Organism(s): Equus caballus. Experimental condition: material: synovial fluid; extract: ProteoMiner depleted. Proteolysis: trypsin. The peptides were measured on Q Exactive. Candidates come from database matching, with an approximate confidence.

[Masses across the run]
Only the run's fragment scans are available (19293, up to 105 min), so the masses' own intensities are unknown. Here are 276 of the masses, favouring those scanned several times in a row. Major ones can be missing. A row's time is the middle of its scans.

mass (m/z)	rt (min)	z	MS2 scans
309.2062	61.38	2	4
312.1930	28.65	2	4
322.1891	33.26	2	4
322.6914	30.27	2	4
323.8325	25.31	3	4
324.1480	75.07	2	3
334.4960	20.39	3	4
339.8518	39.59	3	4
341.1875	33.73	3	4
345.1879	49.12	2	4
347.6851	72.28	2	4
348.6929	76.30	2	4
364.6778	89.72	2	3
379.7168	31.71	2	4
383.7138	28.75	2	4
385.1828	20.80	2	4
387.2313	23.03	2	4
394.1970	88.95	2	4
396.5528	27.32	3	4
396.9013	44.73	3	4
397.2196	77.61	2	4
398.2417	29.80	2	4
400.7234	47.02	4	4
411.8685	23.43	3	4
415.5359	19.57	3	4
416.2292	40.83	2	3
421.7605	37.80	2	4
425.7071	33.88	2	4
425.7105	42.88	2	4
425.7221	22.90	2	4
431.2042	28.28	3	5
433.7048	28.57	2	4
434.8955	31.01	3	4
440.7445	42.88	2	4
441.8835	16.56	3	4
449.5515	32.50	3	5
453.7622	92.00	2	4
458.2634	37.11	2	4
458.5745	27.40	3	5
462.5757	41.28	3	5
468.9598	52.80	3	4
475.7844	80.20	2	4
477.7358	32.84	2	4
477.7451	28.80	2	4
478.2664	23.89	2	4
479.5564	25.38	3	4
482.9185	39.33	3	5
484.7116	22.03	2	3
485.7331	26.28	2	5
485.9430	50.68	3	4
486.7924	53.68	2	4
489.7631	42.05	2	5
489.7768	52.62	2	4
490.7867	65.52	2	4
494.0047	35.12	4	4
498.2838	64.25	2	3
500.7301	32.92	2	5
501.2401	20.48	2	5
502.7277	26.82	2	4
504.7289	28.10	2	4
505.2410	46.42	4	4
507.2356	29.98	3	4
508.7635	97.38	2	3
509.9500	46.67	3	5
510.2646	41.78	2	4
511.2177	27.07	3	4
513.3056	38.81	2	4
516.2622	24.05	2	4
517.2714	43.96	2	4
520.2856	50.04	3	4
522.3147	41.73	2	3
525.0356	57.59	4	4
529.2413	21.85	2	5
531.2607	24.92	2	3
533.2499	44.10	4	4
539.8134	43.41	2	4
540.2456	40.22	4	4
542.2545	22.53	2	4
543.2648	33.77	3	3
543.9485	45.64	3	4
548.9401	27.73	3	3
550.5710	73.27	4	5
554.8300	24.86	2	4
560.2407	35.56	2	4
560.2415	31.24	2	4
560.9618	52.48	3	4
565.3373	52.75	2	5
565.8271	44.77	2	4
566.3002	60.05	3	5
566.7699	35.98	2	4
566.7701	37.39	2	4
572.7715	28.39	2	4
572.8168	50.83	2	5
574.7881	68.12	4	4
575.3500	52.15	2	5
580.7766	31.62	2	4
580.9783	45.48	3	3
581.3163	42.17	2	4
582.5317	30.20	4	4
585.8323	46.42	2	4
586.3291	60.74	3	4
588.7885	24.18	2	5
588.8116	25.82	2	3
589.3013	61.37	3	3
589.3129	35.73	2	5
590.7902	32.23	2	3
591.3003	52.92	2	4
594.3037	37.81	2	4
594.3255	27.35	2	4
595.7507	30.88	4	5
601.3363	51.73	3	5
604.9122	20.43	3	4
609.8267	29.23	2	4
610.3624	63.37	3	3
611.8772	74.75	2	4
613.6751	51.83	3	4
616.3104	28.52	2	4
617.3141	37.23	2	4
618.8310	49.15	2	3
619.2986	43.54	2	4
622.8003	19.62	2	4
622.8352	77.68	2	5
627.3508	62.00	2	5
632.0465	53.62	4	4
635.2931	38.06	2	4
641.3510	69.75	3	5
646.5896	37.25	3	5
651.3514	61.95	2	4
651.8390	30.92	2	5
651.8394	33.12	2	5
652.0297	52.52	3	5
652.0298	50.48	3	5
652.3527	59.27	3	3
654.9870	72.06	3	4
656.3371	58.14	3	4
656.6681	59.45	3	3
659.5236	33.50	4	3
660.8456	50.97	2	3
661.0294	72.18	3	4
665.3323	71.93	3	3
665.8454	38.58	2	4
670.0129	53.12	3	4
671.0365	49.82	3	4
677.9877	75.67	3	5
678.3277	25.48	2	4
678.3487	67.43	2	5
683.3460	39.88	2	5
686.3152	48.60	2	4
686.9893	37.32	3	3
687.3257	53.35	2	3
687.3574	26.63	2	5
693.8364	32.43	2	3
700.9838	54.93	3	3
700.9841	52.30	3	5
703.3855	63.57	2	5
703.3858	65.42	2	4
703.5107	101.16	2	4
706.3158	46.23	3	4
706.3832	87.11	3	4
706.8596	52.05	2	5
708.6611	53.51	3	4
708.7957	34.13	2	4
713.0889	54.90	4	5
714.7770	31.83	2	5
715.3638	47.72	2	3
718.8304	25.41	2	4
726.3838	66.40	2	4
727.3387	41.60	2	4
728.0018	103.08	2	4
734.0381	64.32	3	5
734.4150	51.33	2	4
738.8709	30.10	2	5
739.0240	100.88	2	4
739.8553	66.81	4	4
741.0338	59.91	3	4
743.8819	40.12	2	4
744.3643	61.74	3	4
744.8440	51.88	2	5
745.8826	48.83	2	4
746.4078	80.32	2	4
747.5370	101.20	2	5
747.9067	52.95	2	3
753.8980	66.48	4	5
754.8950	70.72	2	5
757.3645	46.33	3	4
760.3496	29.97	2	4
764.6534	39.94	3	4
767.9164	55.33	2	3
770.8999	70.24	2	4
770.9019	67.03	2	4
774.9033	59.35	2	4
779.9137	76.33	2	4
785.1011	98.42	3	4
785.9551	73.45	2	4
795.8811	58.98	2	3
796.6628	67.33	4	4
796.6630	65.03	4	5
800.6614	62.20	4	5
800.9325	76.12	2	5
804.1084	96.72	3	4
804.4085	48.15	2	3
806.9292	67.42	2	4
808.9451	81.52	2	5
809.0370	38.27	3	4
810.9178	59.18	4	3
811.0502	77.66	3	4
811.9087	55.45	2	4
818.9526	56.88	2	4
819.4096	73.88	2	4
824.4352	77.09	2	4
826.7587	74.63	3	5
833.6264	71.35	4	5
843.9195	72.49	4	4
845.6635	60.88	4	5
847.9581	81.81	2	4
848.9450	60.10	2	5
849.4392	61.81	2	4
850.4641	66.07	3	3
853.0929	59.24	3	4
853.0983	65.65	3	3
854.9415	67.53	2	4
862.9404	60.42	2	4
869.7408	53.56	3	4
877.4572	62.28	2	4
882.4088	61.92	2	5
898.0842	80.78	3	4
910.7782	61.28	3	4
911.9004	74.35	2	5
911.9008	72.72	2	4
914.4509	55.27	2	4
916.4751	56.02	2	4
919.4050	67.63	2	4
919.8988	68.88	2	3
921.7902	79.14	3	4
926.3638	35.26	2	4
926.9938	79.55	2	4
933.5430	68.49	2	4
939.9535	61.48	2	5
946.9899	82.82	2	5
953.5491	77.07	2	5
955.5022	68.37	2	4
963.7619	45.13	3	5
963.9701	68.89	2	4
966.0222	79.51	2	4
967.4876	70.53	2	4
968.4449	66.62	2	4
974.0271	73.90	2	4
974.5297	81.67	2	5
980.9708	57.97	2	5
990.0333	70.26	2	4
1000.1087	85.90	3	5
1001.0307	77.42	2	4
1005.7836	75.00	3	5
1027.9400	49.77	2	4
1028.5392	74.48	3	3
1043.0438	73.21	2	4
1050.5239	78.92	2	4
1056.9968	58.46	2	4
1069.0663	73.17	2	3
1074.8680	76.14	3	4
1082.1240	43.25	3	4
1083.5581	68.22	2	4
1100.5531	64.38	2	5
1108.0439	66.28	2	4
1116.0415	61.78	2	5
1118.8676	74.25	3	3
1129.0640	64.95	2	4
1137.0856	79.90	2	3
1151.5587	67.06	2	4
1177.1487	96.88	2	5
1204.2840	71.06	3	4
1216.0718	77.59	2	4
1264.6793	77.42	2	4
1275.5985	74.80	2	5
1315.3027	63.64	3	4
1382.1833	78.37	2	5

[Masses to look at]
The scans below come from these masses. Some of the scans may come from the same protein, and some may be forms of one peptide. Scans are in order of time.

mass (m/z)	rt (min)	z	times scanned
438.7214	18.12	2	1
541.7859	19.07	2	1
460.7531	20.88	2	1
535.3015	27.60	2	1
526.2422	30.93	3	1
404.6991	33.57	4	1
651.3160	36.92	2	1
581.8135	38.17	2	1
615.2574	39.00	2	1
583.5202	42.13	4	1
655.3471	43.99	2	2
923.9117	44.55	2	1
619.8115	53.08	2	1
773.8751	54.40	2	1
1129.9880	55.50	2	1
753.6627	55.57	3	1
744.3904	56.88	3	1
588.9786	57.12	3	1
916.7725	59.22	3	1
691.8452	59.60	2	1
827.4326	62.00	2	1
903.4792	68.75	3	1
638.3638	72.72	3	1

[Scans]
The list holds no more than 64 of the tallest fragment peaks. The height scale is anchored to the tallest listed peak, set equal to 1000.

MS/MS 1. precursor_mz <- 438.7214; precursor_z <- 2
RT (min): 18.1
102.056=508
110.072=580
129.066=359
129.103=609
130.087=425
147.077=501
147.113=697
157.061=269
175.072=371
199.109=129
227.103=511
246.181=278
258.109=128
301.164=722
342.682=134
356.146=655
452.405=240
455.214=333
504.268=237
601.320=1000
Rank 1: SSTPEEVK 95%
Source protein: Cofilin 1 (CFL1, F7DXG8)
Assigned peaks:
imm E: 102.056
y1-H2O: 129.103
y1-NH3: 130.087
a2: 147.077
y1: 147.113
b2-H2O: 157.061
b2: 175.072
int TP: 199.109
int PE: 227.103
y2: 246.181
b3-H2O: 258.109
y5 2+: 301.164
y6-H2O 2+: 342.682
int PEE: 356.146
int PEEV: 455.214
y4: 504.268
y5: 601.320

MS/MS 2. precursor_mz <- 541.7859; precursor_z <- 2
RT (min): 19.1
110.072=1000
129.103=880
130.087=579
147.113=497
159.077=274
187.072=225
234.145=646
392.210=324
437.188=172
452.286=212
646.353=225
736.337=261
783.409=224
Rank 1: GELHNGQISK 99%
Source protein: Complement component 4 binding protein alpha (C4BPA, A0A3Q2HVB6)
Assigned peaks:
imm H: 110.072
y1-H2O: 129.103
y1-NH3: 130.087
y1: 147.113
a2: 159.077
b2: 187.072
y2: 234.145
y7 2+: 392.210
int HNGQ: 437.188
y6: 646.353
b7: 736.337
y7: 783.409

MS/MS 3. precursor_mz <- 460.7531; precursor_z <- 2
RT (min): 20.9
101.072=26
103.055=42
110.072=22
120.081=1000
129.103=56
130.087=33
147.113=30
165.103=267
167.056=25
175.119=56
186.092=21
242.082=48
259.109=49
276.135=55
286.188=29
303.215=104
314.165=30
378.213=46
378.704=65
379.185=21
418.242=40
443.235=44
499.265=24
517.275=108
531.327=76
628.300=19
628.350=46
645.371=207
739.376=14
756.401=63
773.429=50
Rank 1: FQNLDRK 99%
Source protein: Actin related protein 2/3 complex subunit 1B (ARPC1B, F6RKT2)
Assigned peaks:
imm Q: 101.072
imm F: 120.081
y1-H2O: 129.103
y1-NH3: 130.087
y1: 147.113
b2-NH3: 259.109
b2: 276.135
y2-NH3: 286.188
y2: 303.215
y6-H2O 2+: 378.213
y6-NH3 2+: 378.704
b6-NH3 2+: 379.185
y3: 418.242
int NLDR: 499.265
y4: 531.327
y5: 645.371
y6-NH3: 756.401
y6: 773.429

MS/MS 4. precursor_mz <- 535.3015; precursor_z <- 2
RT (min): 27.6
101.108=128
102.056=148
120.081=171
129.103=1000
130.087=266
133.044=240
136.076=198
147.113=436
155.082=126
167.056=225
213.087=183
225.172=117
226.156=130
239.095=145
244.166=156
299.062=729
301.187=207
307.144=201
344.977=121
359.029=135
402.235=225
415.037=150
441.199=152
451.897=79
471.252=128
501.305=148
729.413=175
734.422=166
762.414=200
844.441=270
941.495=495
Rank 1: KPDIDVTGPK 99%
Source protein: AHNAK nucleoprotein (AHNAK, A0A3Q2HJF2)
Assigned peaks:
a1: 101.108
y1-H2O: 129.103
y1-NH3: 130.087
y1: 147.113
b2: 226.156
y2: 244.166
y3: 301.187
y4: 402.235
int PDID: 441.199
y9 2+: 471.252
y5: 501.305
y7: 729.413
y8: 844.441
y9: 941.495

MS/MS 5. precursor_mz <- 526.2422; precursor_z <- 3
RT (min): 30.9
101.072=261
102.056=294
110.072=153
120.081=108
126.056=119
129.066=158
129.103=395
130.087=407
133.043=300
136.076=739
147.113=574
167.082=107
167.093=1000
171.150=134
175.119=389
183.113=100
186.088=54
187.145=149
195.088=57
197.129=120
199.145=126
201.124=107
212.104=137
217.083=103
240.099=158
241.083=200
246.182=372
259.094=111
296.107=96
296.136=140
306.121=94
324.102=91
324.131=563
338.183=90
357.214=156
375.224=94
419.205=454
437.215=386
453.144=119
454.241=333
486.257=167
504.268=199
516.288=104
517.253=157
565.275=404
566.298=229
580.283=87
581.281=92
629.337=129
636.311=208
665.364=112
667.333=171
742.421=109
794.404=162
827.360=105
Rank 1: (cam)-HELQANC(cam)YEEVK 85%
Source protein: Cofilin 1 (CFL1, F7DXG8)
Assigned peaks:
imm Q: 101.072
imm E: 102.056
imm H: 110.072
y1-H2O: 129.103
y1-NH3: 130.087
imm C(cam): 133.043
imm Y: 136.076
y1: 147.113
a1: 167.093
int AN: 186.088
b1: 195.088
int EE-H2O: 241.083
y2: 246.182
int EE: 259.094
int C(cam)Y-CO: 296.107
a2: 296.136
b2-H2O: 306.121
int C(cam)Y: 324.102
b2: 324.131
y3-H2O: 357.214
y3: 375.224
b3-H2O: 419.205
b3: 437.215
int C(cam)YE: 453.144
y4-H2O: 486.257
y4: 504.268
b4: 565.275
b5: 636.311
y5: 667.333
y6: 827.360

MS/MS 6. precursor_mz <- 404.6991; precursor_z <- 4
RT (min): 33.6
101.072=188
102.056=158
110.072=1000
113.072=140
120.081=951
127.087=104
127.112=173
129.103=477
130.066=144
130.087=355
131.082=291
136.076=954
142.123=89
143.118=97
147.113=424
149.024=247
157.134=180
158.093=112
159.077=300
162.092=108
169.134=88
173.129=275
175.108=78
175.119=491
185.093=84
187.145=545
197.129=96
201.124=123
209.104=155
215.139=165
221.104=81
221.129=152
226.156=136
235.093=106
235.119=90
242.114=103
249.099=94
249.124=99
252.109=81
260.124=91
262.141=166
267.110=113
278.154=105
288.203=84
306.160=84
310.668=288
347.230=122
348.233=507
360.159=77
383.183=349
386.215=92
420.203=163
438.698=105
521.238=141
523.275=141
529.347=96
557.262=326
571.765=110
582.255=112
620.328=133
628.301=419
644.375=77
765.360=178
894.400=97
Rank 1: TGTITTFEHAHNMR 99%
Source protein: Elongation factor 2 (EEF2, F6UUS3)
Assigned peaks:
imm E: 102.056
imm H: 110.072
imm F: 120.081
a2: 131.082
y1-NH3: 158.093
b2: 159.077
y1: 175.119
b3-H2O: 242.114
b3: 260.124
y2: 306.160
y6 2+: 383.183
y3: 420.203
y7-H2O 2+: 438.698
y8 2+: 521.238
y4: 557.262
y9 2+: 571.765
y5: 628.301
y6: 765.360
y7: 894.400

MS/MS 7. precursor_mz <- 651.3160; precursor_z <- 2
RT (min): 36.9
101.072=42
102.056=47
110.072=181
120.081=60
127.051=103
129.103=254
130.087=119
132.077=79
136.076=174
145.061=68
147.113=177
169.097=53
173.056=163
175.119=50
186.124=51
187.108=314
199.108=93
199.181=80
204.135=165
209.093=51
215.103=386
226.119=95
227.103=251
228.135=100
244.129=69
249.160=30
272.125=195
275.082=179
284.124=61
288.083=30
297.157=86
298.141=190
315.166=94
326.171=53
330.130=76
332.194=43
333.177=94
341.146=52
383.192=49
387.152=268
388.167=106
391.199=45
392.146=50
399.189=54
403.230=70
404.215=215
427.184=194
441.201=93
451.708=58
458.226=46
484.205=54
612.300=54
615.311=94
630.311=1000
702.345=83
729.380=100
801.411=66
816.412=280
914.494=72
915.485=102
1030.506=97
Rank 1: GDVDVSVPEAEGK 99%
Source protein: AHNAK nucleoprotein (AHNAK, A0A3Q2HJF2)
Assigned peaks:
imm E: 102.056
y1-H2O: 129.103
y1-NH3: 130.087
a2: 145.061
y1: 147.113
b2: 173.056
y2-H2O: 186.124
y2-NH3: 187.108
int PE-CO: 199.108
y2: 204.135
int PE-H2O: 209.093
int DV: 215.103
int PE: 227.103
a3: 244.129
b3: 272.125
int PEA: 298.141
y3-H2O: 315.166
int VPE: 326.171
int DVD: 330.130
y3: 333.177
b4: 387.152
y4: 404.215
int PEAE: 427.184
int PEAEG: 484.205
y6-H2O: 612.300
y6: 630.311
y7: 729.380
y8: 816.412
y9: 915.485
y10: 1030.506
Looks chimeric with: NC(cam)IIVSPDAGGAK, charge 2, m/z 651.33; its peaks: b2 275.082, y4 332.194, b3 388.167, y5 403.230, y7 615.311, y8 702.345, y9 801.411, y10 914.494

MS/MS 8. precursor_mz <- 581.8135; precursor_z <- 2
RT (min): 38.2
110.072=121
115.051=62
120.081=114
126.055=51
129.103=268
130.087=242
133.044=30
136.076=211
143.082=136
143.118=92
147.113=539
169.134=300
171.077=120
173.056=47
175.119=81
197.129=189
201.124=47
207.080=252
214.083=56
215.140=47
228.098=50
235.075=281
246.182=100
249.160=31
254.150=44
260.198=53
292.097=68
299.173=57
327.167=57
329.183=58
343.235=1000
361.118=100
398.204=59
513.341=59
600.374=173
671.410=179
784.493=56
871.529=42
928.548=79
Rank 1: M(ox)SGSLASGIPVK 99%
Source protein: C4a anaphylatoxin (LOC100059239, A0A9L0R7H5)
Assigned peaks:
y1-H2O: 129.103
y1-NH3: 130.087
y1: 147.113
int PV-CO: 169.134
b2-CH4SO: 171.077
int PV: 197.129
int SL: 201.124
a2: 207.080
b3-CH4SO: 228.098
b2: 235.075
y2: 246.182
b3: 292.097
int GSLA: 329.183
y3: 343.235
b4-H2O: 361.118
y5: 513.341
y6: 600.374
y7: 671.410
y8: 784.493
y9: 871.529
y10: 928.548

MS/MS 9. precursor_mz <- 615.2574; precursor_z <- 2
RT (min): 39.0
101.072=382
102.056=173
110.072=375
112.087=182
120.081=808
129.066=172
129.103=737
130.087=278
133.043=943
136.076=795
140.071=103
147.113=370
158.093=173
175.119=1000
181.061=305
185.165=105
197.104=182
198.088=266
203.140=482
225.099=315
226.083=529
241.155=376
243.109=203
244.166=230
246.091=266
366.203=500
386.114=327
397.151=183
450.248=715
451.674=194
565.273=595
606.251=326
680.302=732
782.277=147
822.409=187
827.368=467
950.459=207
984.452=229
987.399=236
Rank 1: QNC(cam)FDDFQR 99%
Source protein: Prolyl endopeptidase (PREP, F6YNM7)
Assigned peaks:
a1: 101.072
imm R-NH3: 112.087
imm F: 120.081
imm C(cam): 133.043
y1-NH3: 158.093
y1: 175.119
b2-H2O: 225.099
b2-NH3: 226.083
b2: 243.109
b3-NH3: 386.114
y3: 450.248
y4: 565.273
prec-H2O 2+: 606.251
y5: 680.302
y6: 827.368
y7: 987.399

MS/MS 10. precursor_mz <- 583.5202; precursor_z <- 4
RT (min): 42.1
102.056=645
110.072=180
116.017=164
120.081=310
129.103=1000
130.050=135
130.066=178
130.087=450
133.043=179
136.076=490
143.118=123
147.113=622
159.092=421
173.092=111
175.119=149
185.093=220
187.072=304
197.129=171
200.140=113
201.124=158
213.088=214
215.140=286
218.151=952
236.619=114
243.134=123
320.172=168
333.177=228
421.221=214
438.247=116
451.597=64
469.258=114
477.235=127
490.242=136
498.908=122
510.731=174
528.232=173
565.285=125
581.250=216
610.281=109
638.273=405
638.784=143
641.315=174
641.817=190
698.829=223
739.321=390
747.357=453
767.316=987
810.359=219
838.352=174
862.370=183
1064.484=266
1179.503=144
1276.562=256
Rank 1: RYTC(cam)GEAPDYDRSQWLDAK 99%
Source protein: Glutathione S-transferase (A0A9L0SR64)
Assigned peaks:
imm E: 102.056
y1-H2O: 129.103
y1-NH3: 130.087
imm C(cam): 133.043
imm Y: 136.076
y1: 147.113
imm W: 159.092
int PD-CO: 185.093
int GE: 187.072
y2-H2O: 200.140
y2-NH3: 201.124
int PD: 213.088
y2: 218.151
b2: 320.172
y3: 333.177
b3: 421.221
b4: 581.250
a5: 610.281
b5: 638.273
y10 2+: 641.315
y10 2+ iso1: 641.817
y11 2+: 698.829
a6: 739.321
y12 2+: 747.357
b6: 767.316
a7: 810.359
b7: 838.352

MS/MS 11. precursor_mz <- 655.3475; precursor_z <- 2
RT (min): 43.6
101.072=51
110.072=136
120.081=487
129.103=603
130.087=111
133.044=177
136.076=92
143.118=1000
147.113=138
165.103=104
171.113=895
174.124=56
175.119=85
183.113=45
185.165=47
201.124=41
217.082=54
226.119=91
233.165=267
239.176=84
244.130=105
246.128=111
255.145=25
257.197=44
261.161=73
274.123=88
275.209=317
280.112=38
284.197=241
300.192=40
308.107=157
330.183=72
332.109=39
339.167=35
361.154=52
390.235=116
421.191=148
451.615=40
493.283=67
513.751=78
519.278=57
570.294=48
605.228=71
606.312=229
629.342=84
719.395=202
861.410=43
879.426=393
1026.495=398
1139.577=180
Rank 1: AVLFC(cam)LSEDKK 99%
Source protein: Cofilin 1 (CFL1, F7DXG8)
Assigned peaks:
imm F: 120.081
y1-H2O: 129.103
y1-NH3: 130.087
imm C(cam): 133.044
a2: 143.118
y1: 147.113
b2: 171.113
int LS-H2O: 183.113
int LS: 201.124
int SE: 217.082
int LF-CO: 233.165
int DK: 244.130
int C(cam)L-CO: 246.128
y2-H2O: 257.197
int LF: 261.161
int C(cam)L: 274.123
y2: 275.209
int FC(cam)-CO: 280.112
b3: 284.197
int FC(cam): 308.107
int SED: 332.109
int C(cam)LS: 361.154
y3: 390.235
int LFC(cam): 421.191
y8 2+: 513.751
y4: 519.278
y9 2+: 570.294
y5: 606.312
y6: 719.395
y7-H2O: 861.410
y7: 879.426
y8: 1026.495
y9: 1139.577

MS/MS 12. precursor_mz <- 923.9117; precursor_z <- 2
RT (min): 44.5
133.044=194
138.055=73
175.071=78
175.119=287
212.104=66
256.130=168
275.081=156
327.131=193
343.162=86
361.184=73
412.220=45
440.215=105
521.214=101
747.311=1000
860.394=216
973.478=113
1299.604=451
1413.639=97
Rank 1: SSVC(cam)NPNDIIPEC(cam)ADR 99%
Source protein: IQ motif containing GTPase activating protein 2 (IQGAP2, F6V6L8)
Assigned peaks:
imm C(cam): 133.044
b2: 175.071
y1: 175.119
int NP: 212.104
b3-H2O: 256.130
int C(cam)N: 275.081
int PND: 327.131
int NDI: 343.162
y3: 361.184
int PNDI: 440.215
y4: 521.214
y6: 747.311
y7: 860.394
y8: 973.478
y11: 1299.604
y12: 1413.639

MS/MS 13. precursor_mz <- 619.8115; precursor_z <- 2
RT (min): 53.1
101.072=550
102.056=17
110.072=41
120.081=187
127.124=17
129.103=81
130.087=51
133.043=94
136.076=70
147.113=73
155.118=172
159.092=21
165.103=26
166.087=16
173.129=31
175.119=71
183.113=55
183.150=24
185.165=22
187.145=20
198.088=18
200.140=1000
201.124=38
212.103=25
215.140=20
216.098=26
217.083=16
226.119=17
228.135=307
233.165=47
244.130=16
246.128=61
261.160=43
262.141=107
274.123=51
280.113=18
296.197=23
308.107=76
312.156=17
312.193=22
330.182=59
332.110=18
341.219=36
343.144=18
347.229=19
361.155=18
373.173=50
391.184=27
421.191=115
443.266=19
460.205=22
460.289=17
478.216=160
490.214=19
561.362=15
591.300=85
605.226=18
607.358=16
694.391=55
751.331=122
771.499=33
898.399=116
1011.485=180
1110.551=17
Rank 1: (cam)-AVLFC(cam)LSEDK 85%
Source protein: Cofilin 1 (CFL1, F7DXG8)
Assigned peaks:
a1: 101.072
imm E: 102.056
imm F: 120.081
y1-H2O: 129.103
y1-NH3: 130.087
imm C(cam): 133.043
y1: 147.113
int LS-CO: 173.129
int LS-H2O: 183.113
a2: 200.140
int LS: 201.124
int SE: 217.083
b2: 228.135
int LF-CO: 233.165
y2-H2O: 244.130
int C(cam)L-CO: 246.128
int LF: 261.160
y2: 262.141
int C(cam)L: 274.123
int FC(cam)-CO: 280.113
int FC(cam): 308.107
int SED: 332.110
b3: 341.219
int C(cam)LS-H2O: 343.144
int C(cam)LS: 361.155
y3-H2O: 373.173
y3: 391.184
int LFC(cam): 421.191
y4-H2O: 460.205
y4: 478.216
y5: 591.300
y6: 751.331
y7: 898.399
y8: 1011.485
y9: 1110.551

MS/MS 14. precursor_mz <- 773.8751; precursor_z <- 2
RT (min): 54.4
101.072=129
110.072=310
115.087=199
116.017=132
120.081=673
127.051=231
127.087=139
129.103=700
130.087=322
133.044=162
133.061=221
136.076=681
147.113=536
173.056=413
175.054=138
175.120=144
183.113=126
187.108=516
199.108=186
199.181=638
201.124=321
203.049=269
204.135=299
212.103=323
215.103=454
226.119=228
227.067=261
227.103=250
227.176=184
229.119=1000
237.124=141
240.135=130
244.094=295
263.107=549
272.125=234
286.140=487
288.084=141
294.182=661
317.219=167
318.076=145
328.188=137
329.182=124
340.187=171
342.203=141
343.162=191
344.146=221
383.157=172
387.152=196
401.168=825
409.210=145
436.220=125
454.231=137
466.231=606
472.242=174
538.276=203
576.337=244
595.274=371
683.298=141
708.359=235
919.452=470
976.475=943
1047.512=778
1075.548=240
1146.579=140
Rank 1: GDLDVAGPNLEGDFK 99%
Source protein: AHNAK nucleoprotein (AHNAK, A0A3Q2HJF2)
Assigned peaks:
imm F: 120.081
y1-H2O: 129.103
y1-NH3: 130.087
y1: 147.113
b2: 173.056
int AGP: 226.119
b3: 286.140
y2: 294.182
int LDV: 328.188
int DVAG: 343.162
int DLD: 344.146
b4-H2O: 383.157
b4: 401.168
y3: 409.210
int PNLE: 454.231
y4: 466.231
y5: 595.274
y6: 708.359
y8: 919.452
y9: 976.475
y10: 1047.512
y11: 1146.579

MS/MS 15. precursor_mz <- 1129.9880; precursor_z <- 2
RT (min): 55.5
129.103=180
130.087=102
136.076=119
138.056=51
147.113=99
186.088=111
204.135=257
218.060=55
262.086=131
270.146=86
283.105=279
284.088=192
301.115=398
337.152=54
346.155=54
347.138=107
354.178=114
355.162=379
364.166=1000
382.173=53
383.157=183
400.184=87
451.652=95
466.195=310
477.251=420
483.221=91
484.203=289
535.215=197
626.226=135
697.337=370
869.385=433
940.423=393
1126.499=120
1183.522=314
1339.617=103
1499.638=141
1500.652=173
Rank 1: QGDVTC(cam)VC(cam)GVGWAGDGYIC(cam)GK 99%
Source protein: Thrombospondin-4 (THBS4, F7E0P3)
Assigned peaks:
y1-H2O: 129.103
y1-NH3: 130.087
imm Y: 136.076
y1: 147.113
b2: 186.088
y2: 204.135
int C(cam)G: 218.060
int TC(cam): 262.086
b3-H2O: 283.105
b3-NH3: 284.088
b3: 301.115
y3-H2O: 346.155
y3-NH3: 347.138
y3: 364.166
b4-H2O: 382.173
b4-NH3: 383.157
b4: 400.184
y4: 477.251
b5-H2O: 483.221
b5-NH3: 484.203
y6: 697.337
y8: 869.385
y9: 940.423
y10: 1126.499
y11: 1183.522
y13: 1339.617
y14: 1499.638
y14 iso1: 1500.652

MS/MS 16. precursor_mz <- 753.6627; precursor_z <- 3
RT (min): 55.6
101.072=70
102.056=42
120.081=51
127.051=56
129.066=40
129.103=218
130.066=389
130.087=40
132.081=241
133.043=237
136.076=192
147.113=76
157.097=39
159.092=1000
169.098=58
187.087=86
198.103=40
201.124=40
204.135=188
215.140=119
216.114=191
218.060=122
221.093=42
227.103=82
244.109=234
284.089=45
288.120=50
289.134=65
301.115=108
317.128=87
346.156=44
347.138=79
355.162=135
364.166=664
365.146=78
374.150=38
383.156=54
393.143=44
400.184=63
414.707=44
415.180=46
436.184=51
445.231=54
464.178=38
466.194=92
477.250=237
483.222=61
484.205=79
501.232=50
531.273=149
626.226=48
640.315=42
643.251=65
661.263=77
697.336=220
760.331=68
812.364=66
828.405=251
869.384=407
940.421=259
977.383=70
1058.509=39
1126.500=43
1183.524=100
The same neutral mass as scan 15, in a different charge state and at about the same time. Shared peaks include scan 15's y2, y3, y4, y6, y8, y9, y10 and y11.
Rank 1: QGDVTC(cam)VC(cam)GVGWAGDGYIC(cam)GK 99%
Source protein: Thrombospondin-4 (THBS4, F7E0P3)
Assigned peaks:
a1: 101.072
int AG: 129.066
y1-H2O: 129.103
y1-NH3: 130.087
imm C(cam): 133.043
imm Y: 136.076
y1: 147.113
int GV: 157.097
imm W: 159.092
int VT: 201.124
y2: 204.135
int GW-CO: 216.114
int C(cam)G: 218.060
int GY: 221.093
int GW: 244.109
b3-NH3: 284.089
b3: 301.115
int VC(cam)G: 317.128
y3-H2O: 346.156
y3-NH3: 347.138
y3: 364.166
int C(cam)GVG: 374.150
b4-NH3: 383.156
int GDGY: 393.143
b4: 400.184
y4: 477.250
b5-H2O: 483.222
b5-NH3: 484.205
b5: 501.232
y5: 640.315
b6-H2O: 643.251
b6: 661.263
y6: 697.336
b7: 760.331
y7: 812.364
y8: 869.384
y9: 940.421
b9: 977.383
y10: 1126.500
y11: 1183.524

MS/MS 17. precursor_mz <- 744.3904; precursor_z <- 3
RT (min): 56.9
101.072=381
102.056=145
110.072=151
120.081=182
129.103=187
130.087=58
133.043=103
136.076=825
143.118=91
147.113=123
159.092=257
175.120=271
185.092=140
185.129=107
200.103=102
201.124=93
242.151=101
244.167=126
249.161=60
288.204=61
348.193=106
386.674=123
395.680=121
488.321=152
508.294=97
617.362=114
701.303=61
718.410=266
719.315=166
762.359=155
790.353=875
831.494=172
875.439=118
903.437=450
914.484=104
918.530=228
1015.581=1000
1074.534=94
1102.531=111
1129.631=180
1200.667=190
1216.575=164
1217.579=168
Rank 1: C(cam)RDISSALQANPSLTELSLR 99%
Source protein: Ribonuclease inhibitor (RNH1, A0A3Q2GW51)
Assigned peaks:
imm Q: 101.072
imm E: 102.056
a1: 133.043
y1: 175.120
int PS: 185.092
int AL: 185.129
int QA: 200.103
int IS: 201.124
int LQ: 242.151
y2: 288.204
b7-H2O 2+: 386.674
b7 2+: 395.680
y4: 488.321
y9 2+: 508.294
y5: 617.362
b6-H2O: 701.303
y6: 718.410
b6: 719.315
a7: 762.359
b7: 790.353
y7: 831.494
a8: 875.439
b8: 903.437
y8: 918.530
y9: 1015.581
a10: 1074.534
b10: 1102.531
y10: 1129.631
y11: 1200.667
b11: 1216.575
b11 iso1: 1217.579

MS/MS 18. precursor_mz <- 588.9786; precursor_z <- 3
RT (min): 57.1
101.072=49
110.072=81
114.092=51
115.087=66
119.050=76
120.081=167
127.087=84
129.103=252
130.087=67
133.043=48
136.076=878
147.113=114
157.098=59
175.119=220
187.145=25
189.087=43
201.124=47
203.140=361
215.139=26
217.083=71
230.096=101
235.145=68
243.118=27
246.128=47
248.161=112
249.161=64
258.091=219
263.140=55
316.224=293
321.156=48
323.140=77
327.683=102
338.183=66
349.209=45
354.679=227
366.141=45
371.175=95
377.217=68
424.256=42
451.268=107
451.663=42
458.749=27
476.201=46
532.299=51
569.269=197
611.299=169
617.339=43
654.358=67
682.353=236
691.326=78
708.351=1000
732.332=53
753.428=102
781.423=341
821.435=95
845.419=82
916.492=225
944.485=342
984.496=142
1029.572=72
Rank 1: GPREEIVYLPC(cam)IYR 99%
Source protein: Methanethiol oxidase (SELENBP1, F7CI32)
Assigned peaks:
a2: 127.087
imm C(cam): 133.043
imm Y: 136.076
y1: 175.119
int PC(cam)-CO: 230.096
int VY-CO: 235.145
int PC(cam): 258.091
int VY: 263.140
y2-NH3: 321.156
y2: 338.183
y5 2+: 354.679
int LPC(cam): 371.175
y3: 451.268
b5: 569.269
y4: 611.299
a6: 654.358
b6: 682.353
y5-NH3: 691.326
y5: 708.351
a7: 753.428
b7: 781.423
y6: 821.435
a8: 916.492
b8: 944.485
y7: 984.496

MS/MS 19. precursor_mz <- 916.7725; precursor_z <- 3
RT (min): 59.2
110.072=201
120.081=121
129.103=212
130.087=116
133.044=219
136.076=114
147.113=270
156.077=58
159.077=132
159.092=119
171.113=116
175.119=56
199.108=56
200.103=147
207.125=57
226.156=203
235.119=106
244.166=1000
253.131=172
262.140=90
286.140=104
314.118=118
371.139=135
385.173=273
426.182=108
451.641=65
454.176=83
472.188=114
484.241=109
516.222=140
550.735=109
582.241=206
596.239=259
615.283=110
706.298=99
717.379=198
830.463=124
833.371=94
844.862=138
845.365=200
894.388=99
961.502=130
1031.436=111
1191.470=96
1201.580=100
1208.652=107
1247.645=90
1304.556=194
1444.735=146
Rank 1: C(pyrocam)GLGTPHTSHC(cam)LPTGEVMISTLGDPK 70%
Source protein: Methanethiol oxidase (SELENBP1, F7CI32), if the peptide is right
Assigned peaks:
imm H: 110.072
y1-H2O: 129.103
y1-NH3: 130.087
imm C(cam): 133.044
y1: 147.113
int GT: 159.077
int GL: 171.113
int TP: 199.108
int PH-CO: 207.125
y2-H2O: 226.156
int PH: 235.119
y2: 244.166
int GEV: 286.140
b3: 314.118
b4: 371.139
int PTGE: 385.173
b5-H2O: 454.176
b5: 472.188
int PTGEV: 484.241
b10 2+: 516.222
b11 2+: 596.239
int PTGEVM: 615.283
b7: 706.298
y7: 717.379
y8: 830.463
b16 2+: 844.862
b16 2+ iso1: 845.365
y9: 961.502
b10: 1031.436
b11: 1191.470
b12: 1304.556
y14: 1444.735

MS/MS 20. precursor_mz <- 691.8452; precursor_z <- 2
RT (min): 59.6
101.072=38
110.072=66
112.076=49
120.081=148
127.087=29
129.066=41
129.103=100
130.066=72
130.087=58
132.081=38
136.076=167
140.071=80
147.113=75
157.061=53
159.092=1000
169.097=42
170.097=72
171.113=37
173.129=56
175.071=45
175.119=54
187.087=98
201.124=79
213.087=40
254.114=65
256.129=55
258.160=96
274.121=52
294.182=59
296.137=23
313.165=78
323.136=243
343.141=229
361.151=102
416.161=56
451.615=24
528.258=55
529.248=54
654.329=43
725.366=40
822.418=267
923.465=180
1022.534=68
Rank 1: SSWVTPASC(cam)LFK 99%
Source protein: IQ motif containing GTPase activating protein 2 (IQGAP2, F6V6L8)
Assigned peaks:
imm F: 120.081
y1-H2O: 129.103
y1-NH3: 130.087
y1: 147.113
b2-H2O: 157.061
imm W: 159.092
int PA: 169.097
int VT-CO: 173.129
b2: 175.071
int VT: 201.124
int PAS: 256.129
int SW: 274.121
y2: 294.182
b3-H2O: 343.141
b3: 361.151
int PASC(cam): 416.161
int PASC(cam)L: 529.248
y5: 654.329
y6: 725.366
y7: 822.418
y8: 923.465
y9: 1022.534

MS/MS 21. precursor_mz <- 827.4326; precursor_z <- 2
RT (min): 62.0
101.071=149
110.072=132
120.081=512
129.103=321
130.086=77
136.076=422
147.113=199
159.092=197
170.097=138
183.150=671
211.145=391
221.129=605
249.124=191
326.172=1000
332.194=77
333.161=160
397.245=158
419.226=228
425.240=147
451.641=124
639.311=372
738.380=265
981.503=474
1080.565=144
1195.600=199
Rank 1: TFPLDVGSVVGYSGQK 99%
Source protein: Prolyl endopeptidase (PREP, F6YNM7)
Assigned peaks:
imm Q: 101.071
imm F: 120.081
y1-H2O: 129.103
y1-NH3: 130.086
imm Y: 136.076
y1: 147.113
int PL-CO: 183.150
int PL: 211.145
a2: 221.129
b2: 249.124
int PLD: 326.172
y3: 332.194
y4: 419.226
int PLDV: 425.240
y6: 639.311
y7: 738.380
y10: 981.503
y11: 1080.565
y12: 1195.600

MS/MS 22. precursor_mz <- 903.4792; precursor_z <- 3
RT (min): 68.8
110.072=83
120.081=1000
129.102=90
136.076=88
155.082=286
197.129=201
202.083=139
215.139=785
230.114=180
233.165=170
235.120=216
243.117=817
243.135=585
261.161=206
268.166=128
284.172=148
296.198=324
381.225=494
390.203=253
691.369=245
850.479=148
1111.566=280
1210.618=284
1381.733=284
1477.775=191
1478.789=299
Rank 1: EIFISNITQANPGIVTC(cam)LENLPHK 90%
Source protein: Ubiquitin-like modifier-activating enzyme 6 (UBA6, F6SA09)
Assigned peaks:
imm H: 110.072
imm F: 120.081
y1-H2O: 129.102
int PG: 155.082
int SN: 202.083
a2: 215.139
int TQ: 230.114
int IF-CO: 233.165
int PH: 235.120
b2: 243.135
int IF: 261.161
int PGI: 268.166
y2: 284.172
y3: 381.225
b3: 390.203
y7: 850.479
y9: 1111.566
y10: 1210.618
y13: 1477.775
y13 iso1: 1478.789

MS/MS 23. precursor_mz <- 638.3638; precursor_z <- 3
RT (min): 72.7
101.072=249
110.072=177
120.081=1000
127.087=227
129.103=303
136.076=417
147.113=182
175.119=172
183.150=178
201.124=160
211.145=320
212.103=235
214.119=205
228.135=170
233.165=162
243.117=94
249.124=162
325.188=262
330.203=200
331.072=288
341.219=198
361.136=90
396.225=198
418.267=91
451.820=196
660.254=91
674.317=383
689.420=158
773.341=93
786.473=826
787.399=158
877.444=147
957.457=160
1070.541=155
Rank 1: PNLAYDIVQLPTGLTGIK 99%
Source protein: Heat shock 70 kDa protein 4 (HSPA4, F6YZJ4)
Assigned peaks:
imm Q: 101.072
y1-H2O: 129.103
imm Y: 136.076
y1: 147.113
y4-NH3 2+: 201.124
b2: 212.103
b3: 325.188
int IVQ: 341.219
b4: 396.225
y4: 418.267
b6: 674.317
y7: 689.420
y8: 786.473
b7: 787.399

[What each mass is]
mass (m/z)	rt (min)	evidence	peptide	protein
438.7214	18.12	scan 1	SSTPEEVK	CFL1
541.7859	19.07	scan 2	GELHNGQISK	C4BPA
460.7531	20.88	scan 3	FQNLDRK	ARPC1B
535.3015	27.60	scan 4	KPDIDVTGPK	AHNAK
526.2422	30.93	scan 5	(cam)-HELQANC(cam)YEEVK	CFL1
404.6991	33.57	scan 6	TGTITTFEHAHNMR	EEF2
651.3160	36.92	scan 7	GDVDVSVPEAEGK	AHNAK
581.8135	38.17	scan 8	M(ox)SGSLASGIPVK	C4a anaphylatoxin (A0A9L0R7H5)
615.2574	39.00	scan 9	QNC(cam)FDDFQR	PREP
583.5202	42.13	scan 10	RYTC(cam)GEAPDYDRSQWLDAK	Glutathione S-transferase (A0A9L0SR64)
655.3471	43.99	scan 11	AVLFC(cam)LSEDKK	CFL1
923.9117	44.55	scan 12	SSVC(cam)NPNDIIPEC(cam)ADR	IQGAP2
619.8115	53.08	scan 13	(cam)-AVLFC(cam)LSEDK	CFL1
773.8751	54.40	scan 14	GDLDVAGPNLEGDFK	AHNAK
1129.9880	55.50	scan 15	QGDVTC(cam)VC(cam)GVGWAGDGYIC(cam)GK	THBS4
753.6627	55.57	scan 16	QGDVTC(cam)VC(cam)GVGWAGDGYIC(cam)GK	THBS4
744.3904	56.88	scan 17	C(cam)RDISSALQANPSLTELSLR	RNH1
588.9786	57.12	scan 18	GPREEIVYLPC(cam)IYR	SELENBP1
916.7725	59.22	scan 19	C(pyrocam)GLGTPHTSHC(cam)LPTGEVMISTLGDPK (uncertain)	SELENBP1, if the peptide is right
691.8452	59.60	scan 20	SSWVTPASC(cam)LFK	IQGAP2
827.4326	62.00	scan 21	TFPLDVGSVVGYSGQK	PREP
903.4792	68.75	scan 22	EIFISNITQANPGIVTC(cam)LENLPHK	UBA6
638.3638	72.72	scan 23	PNLAYDIVQLPTGLTGIK	HSPA4

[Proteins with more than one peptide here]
- Scans 1, 5, 11 and 13: 4 peptides of Cofilin 1 (CFL1, F7DXG8). These scans cover residues 53-60, 65-75 and 163-174 of its 196 residues.
- Scans 4, 7 and 14: 3 peptides of AHNAK nucleoprotein (AHNAK, A0A3Q2HJF2). These scans cover residues 2465-2477, 3364-3373 and 3420-3434 of its 5885 residues.
- Scans 9 and 21: 2 peptides of Prolyl endopeptidase (PREP, F6YNM7). These scans cover residues 367-382 and 517-525 of its 703 residues.
- Scans 12 and 20: 2 peptides of IQ motif containing GTPase activating protein 2 (IQGAP2, F6V6L8). These scans cover residues 561-576 and 619-630 of its 1574 residues.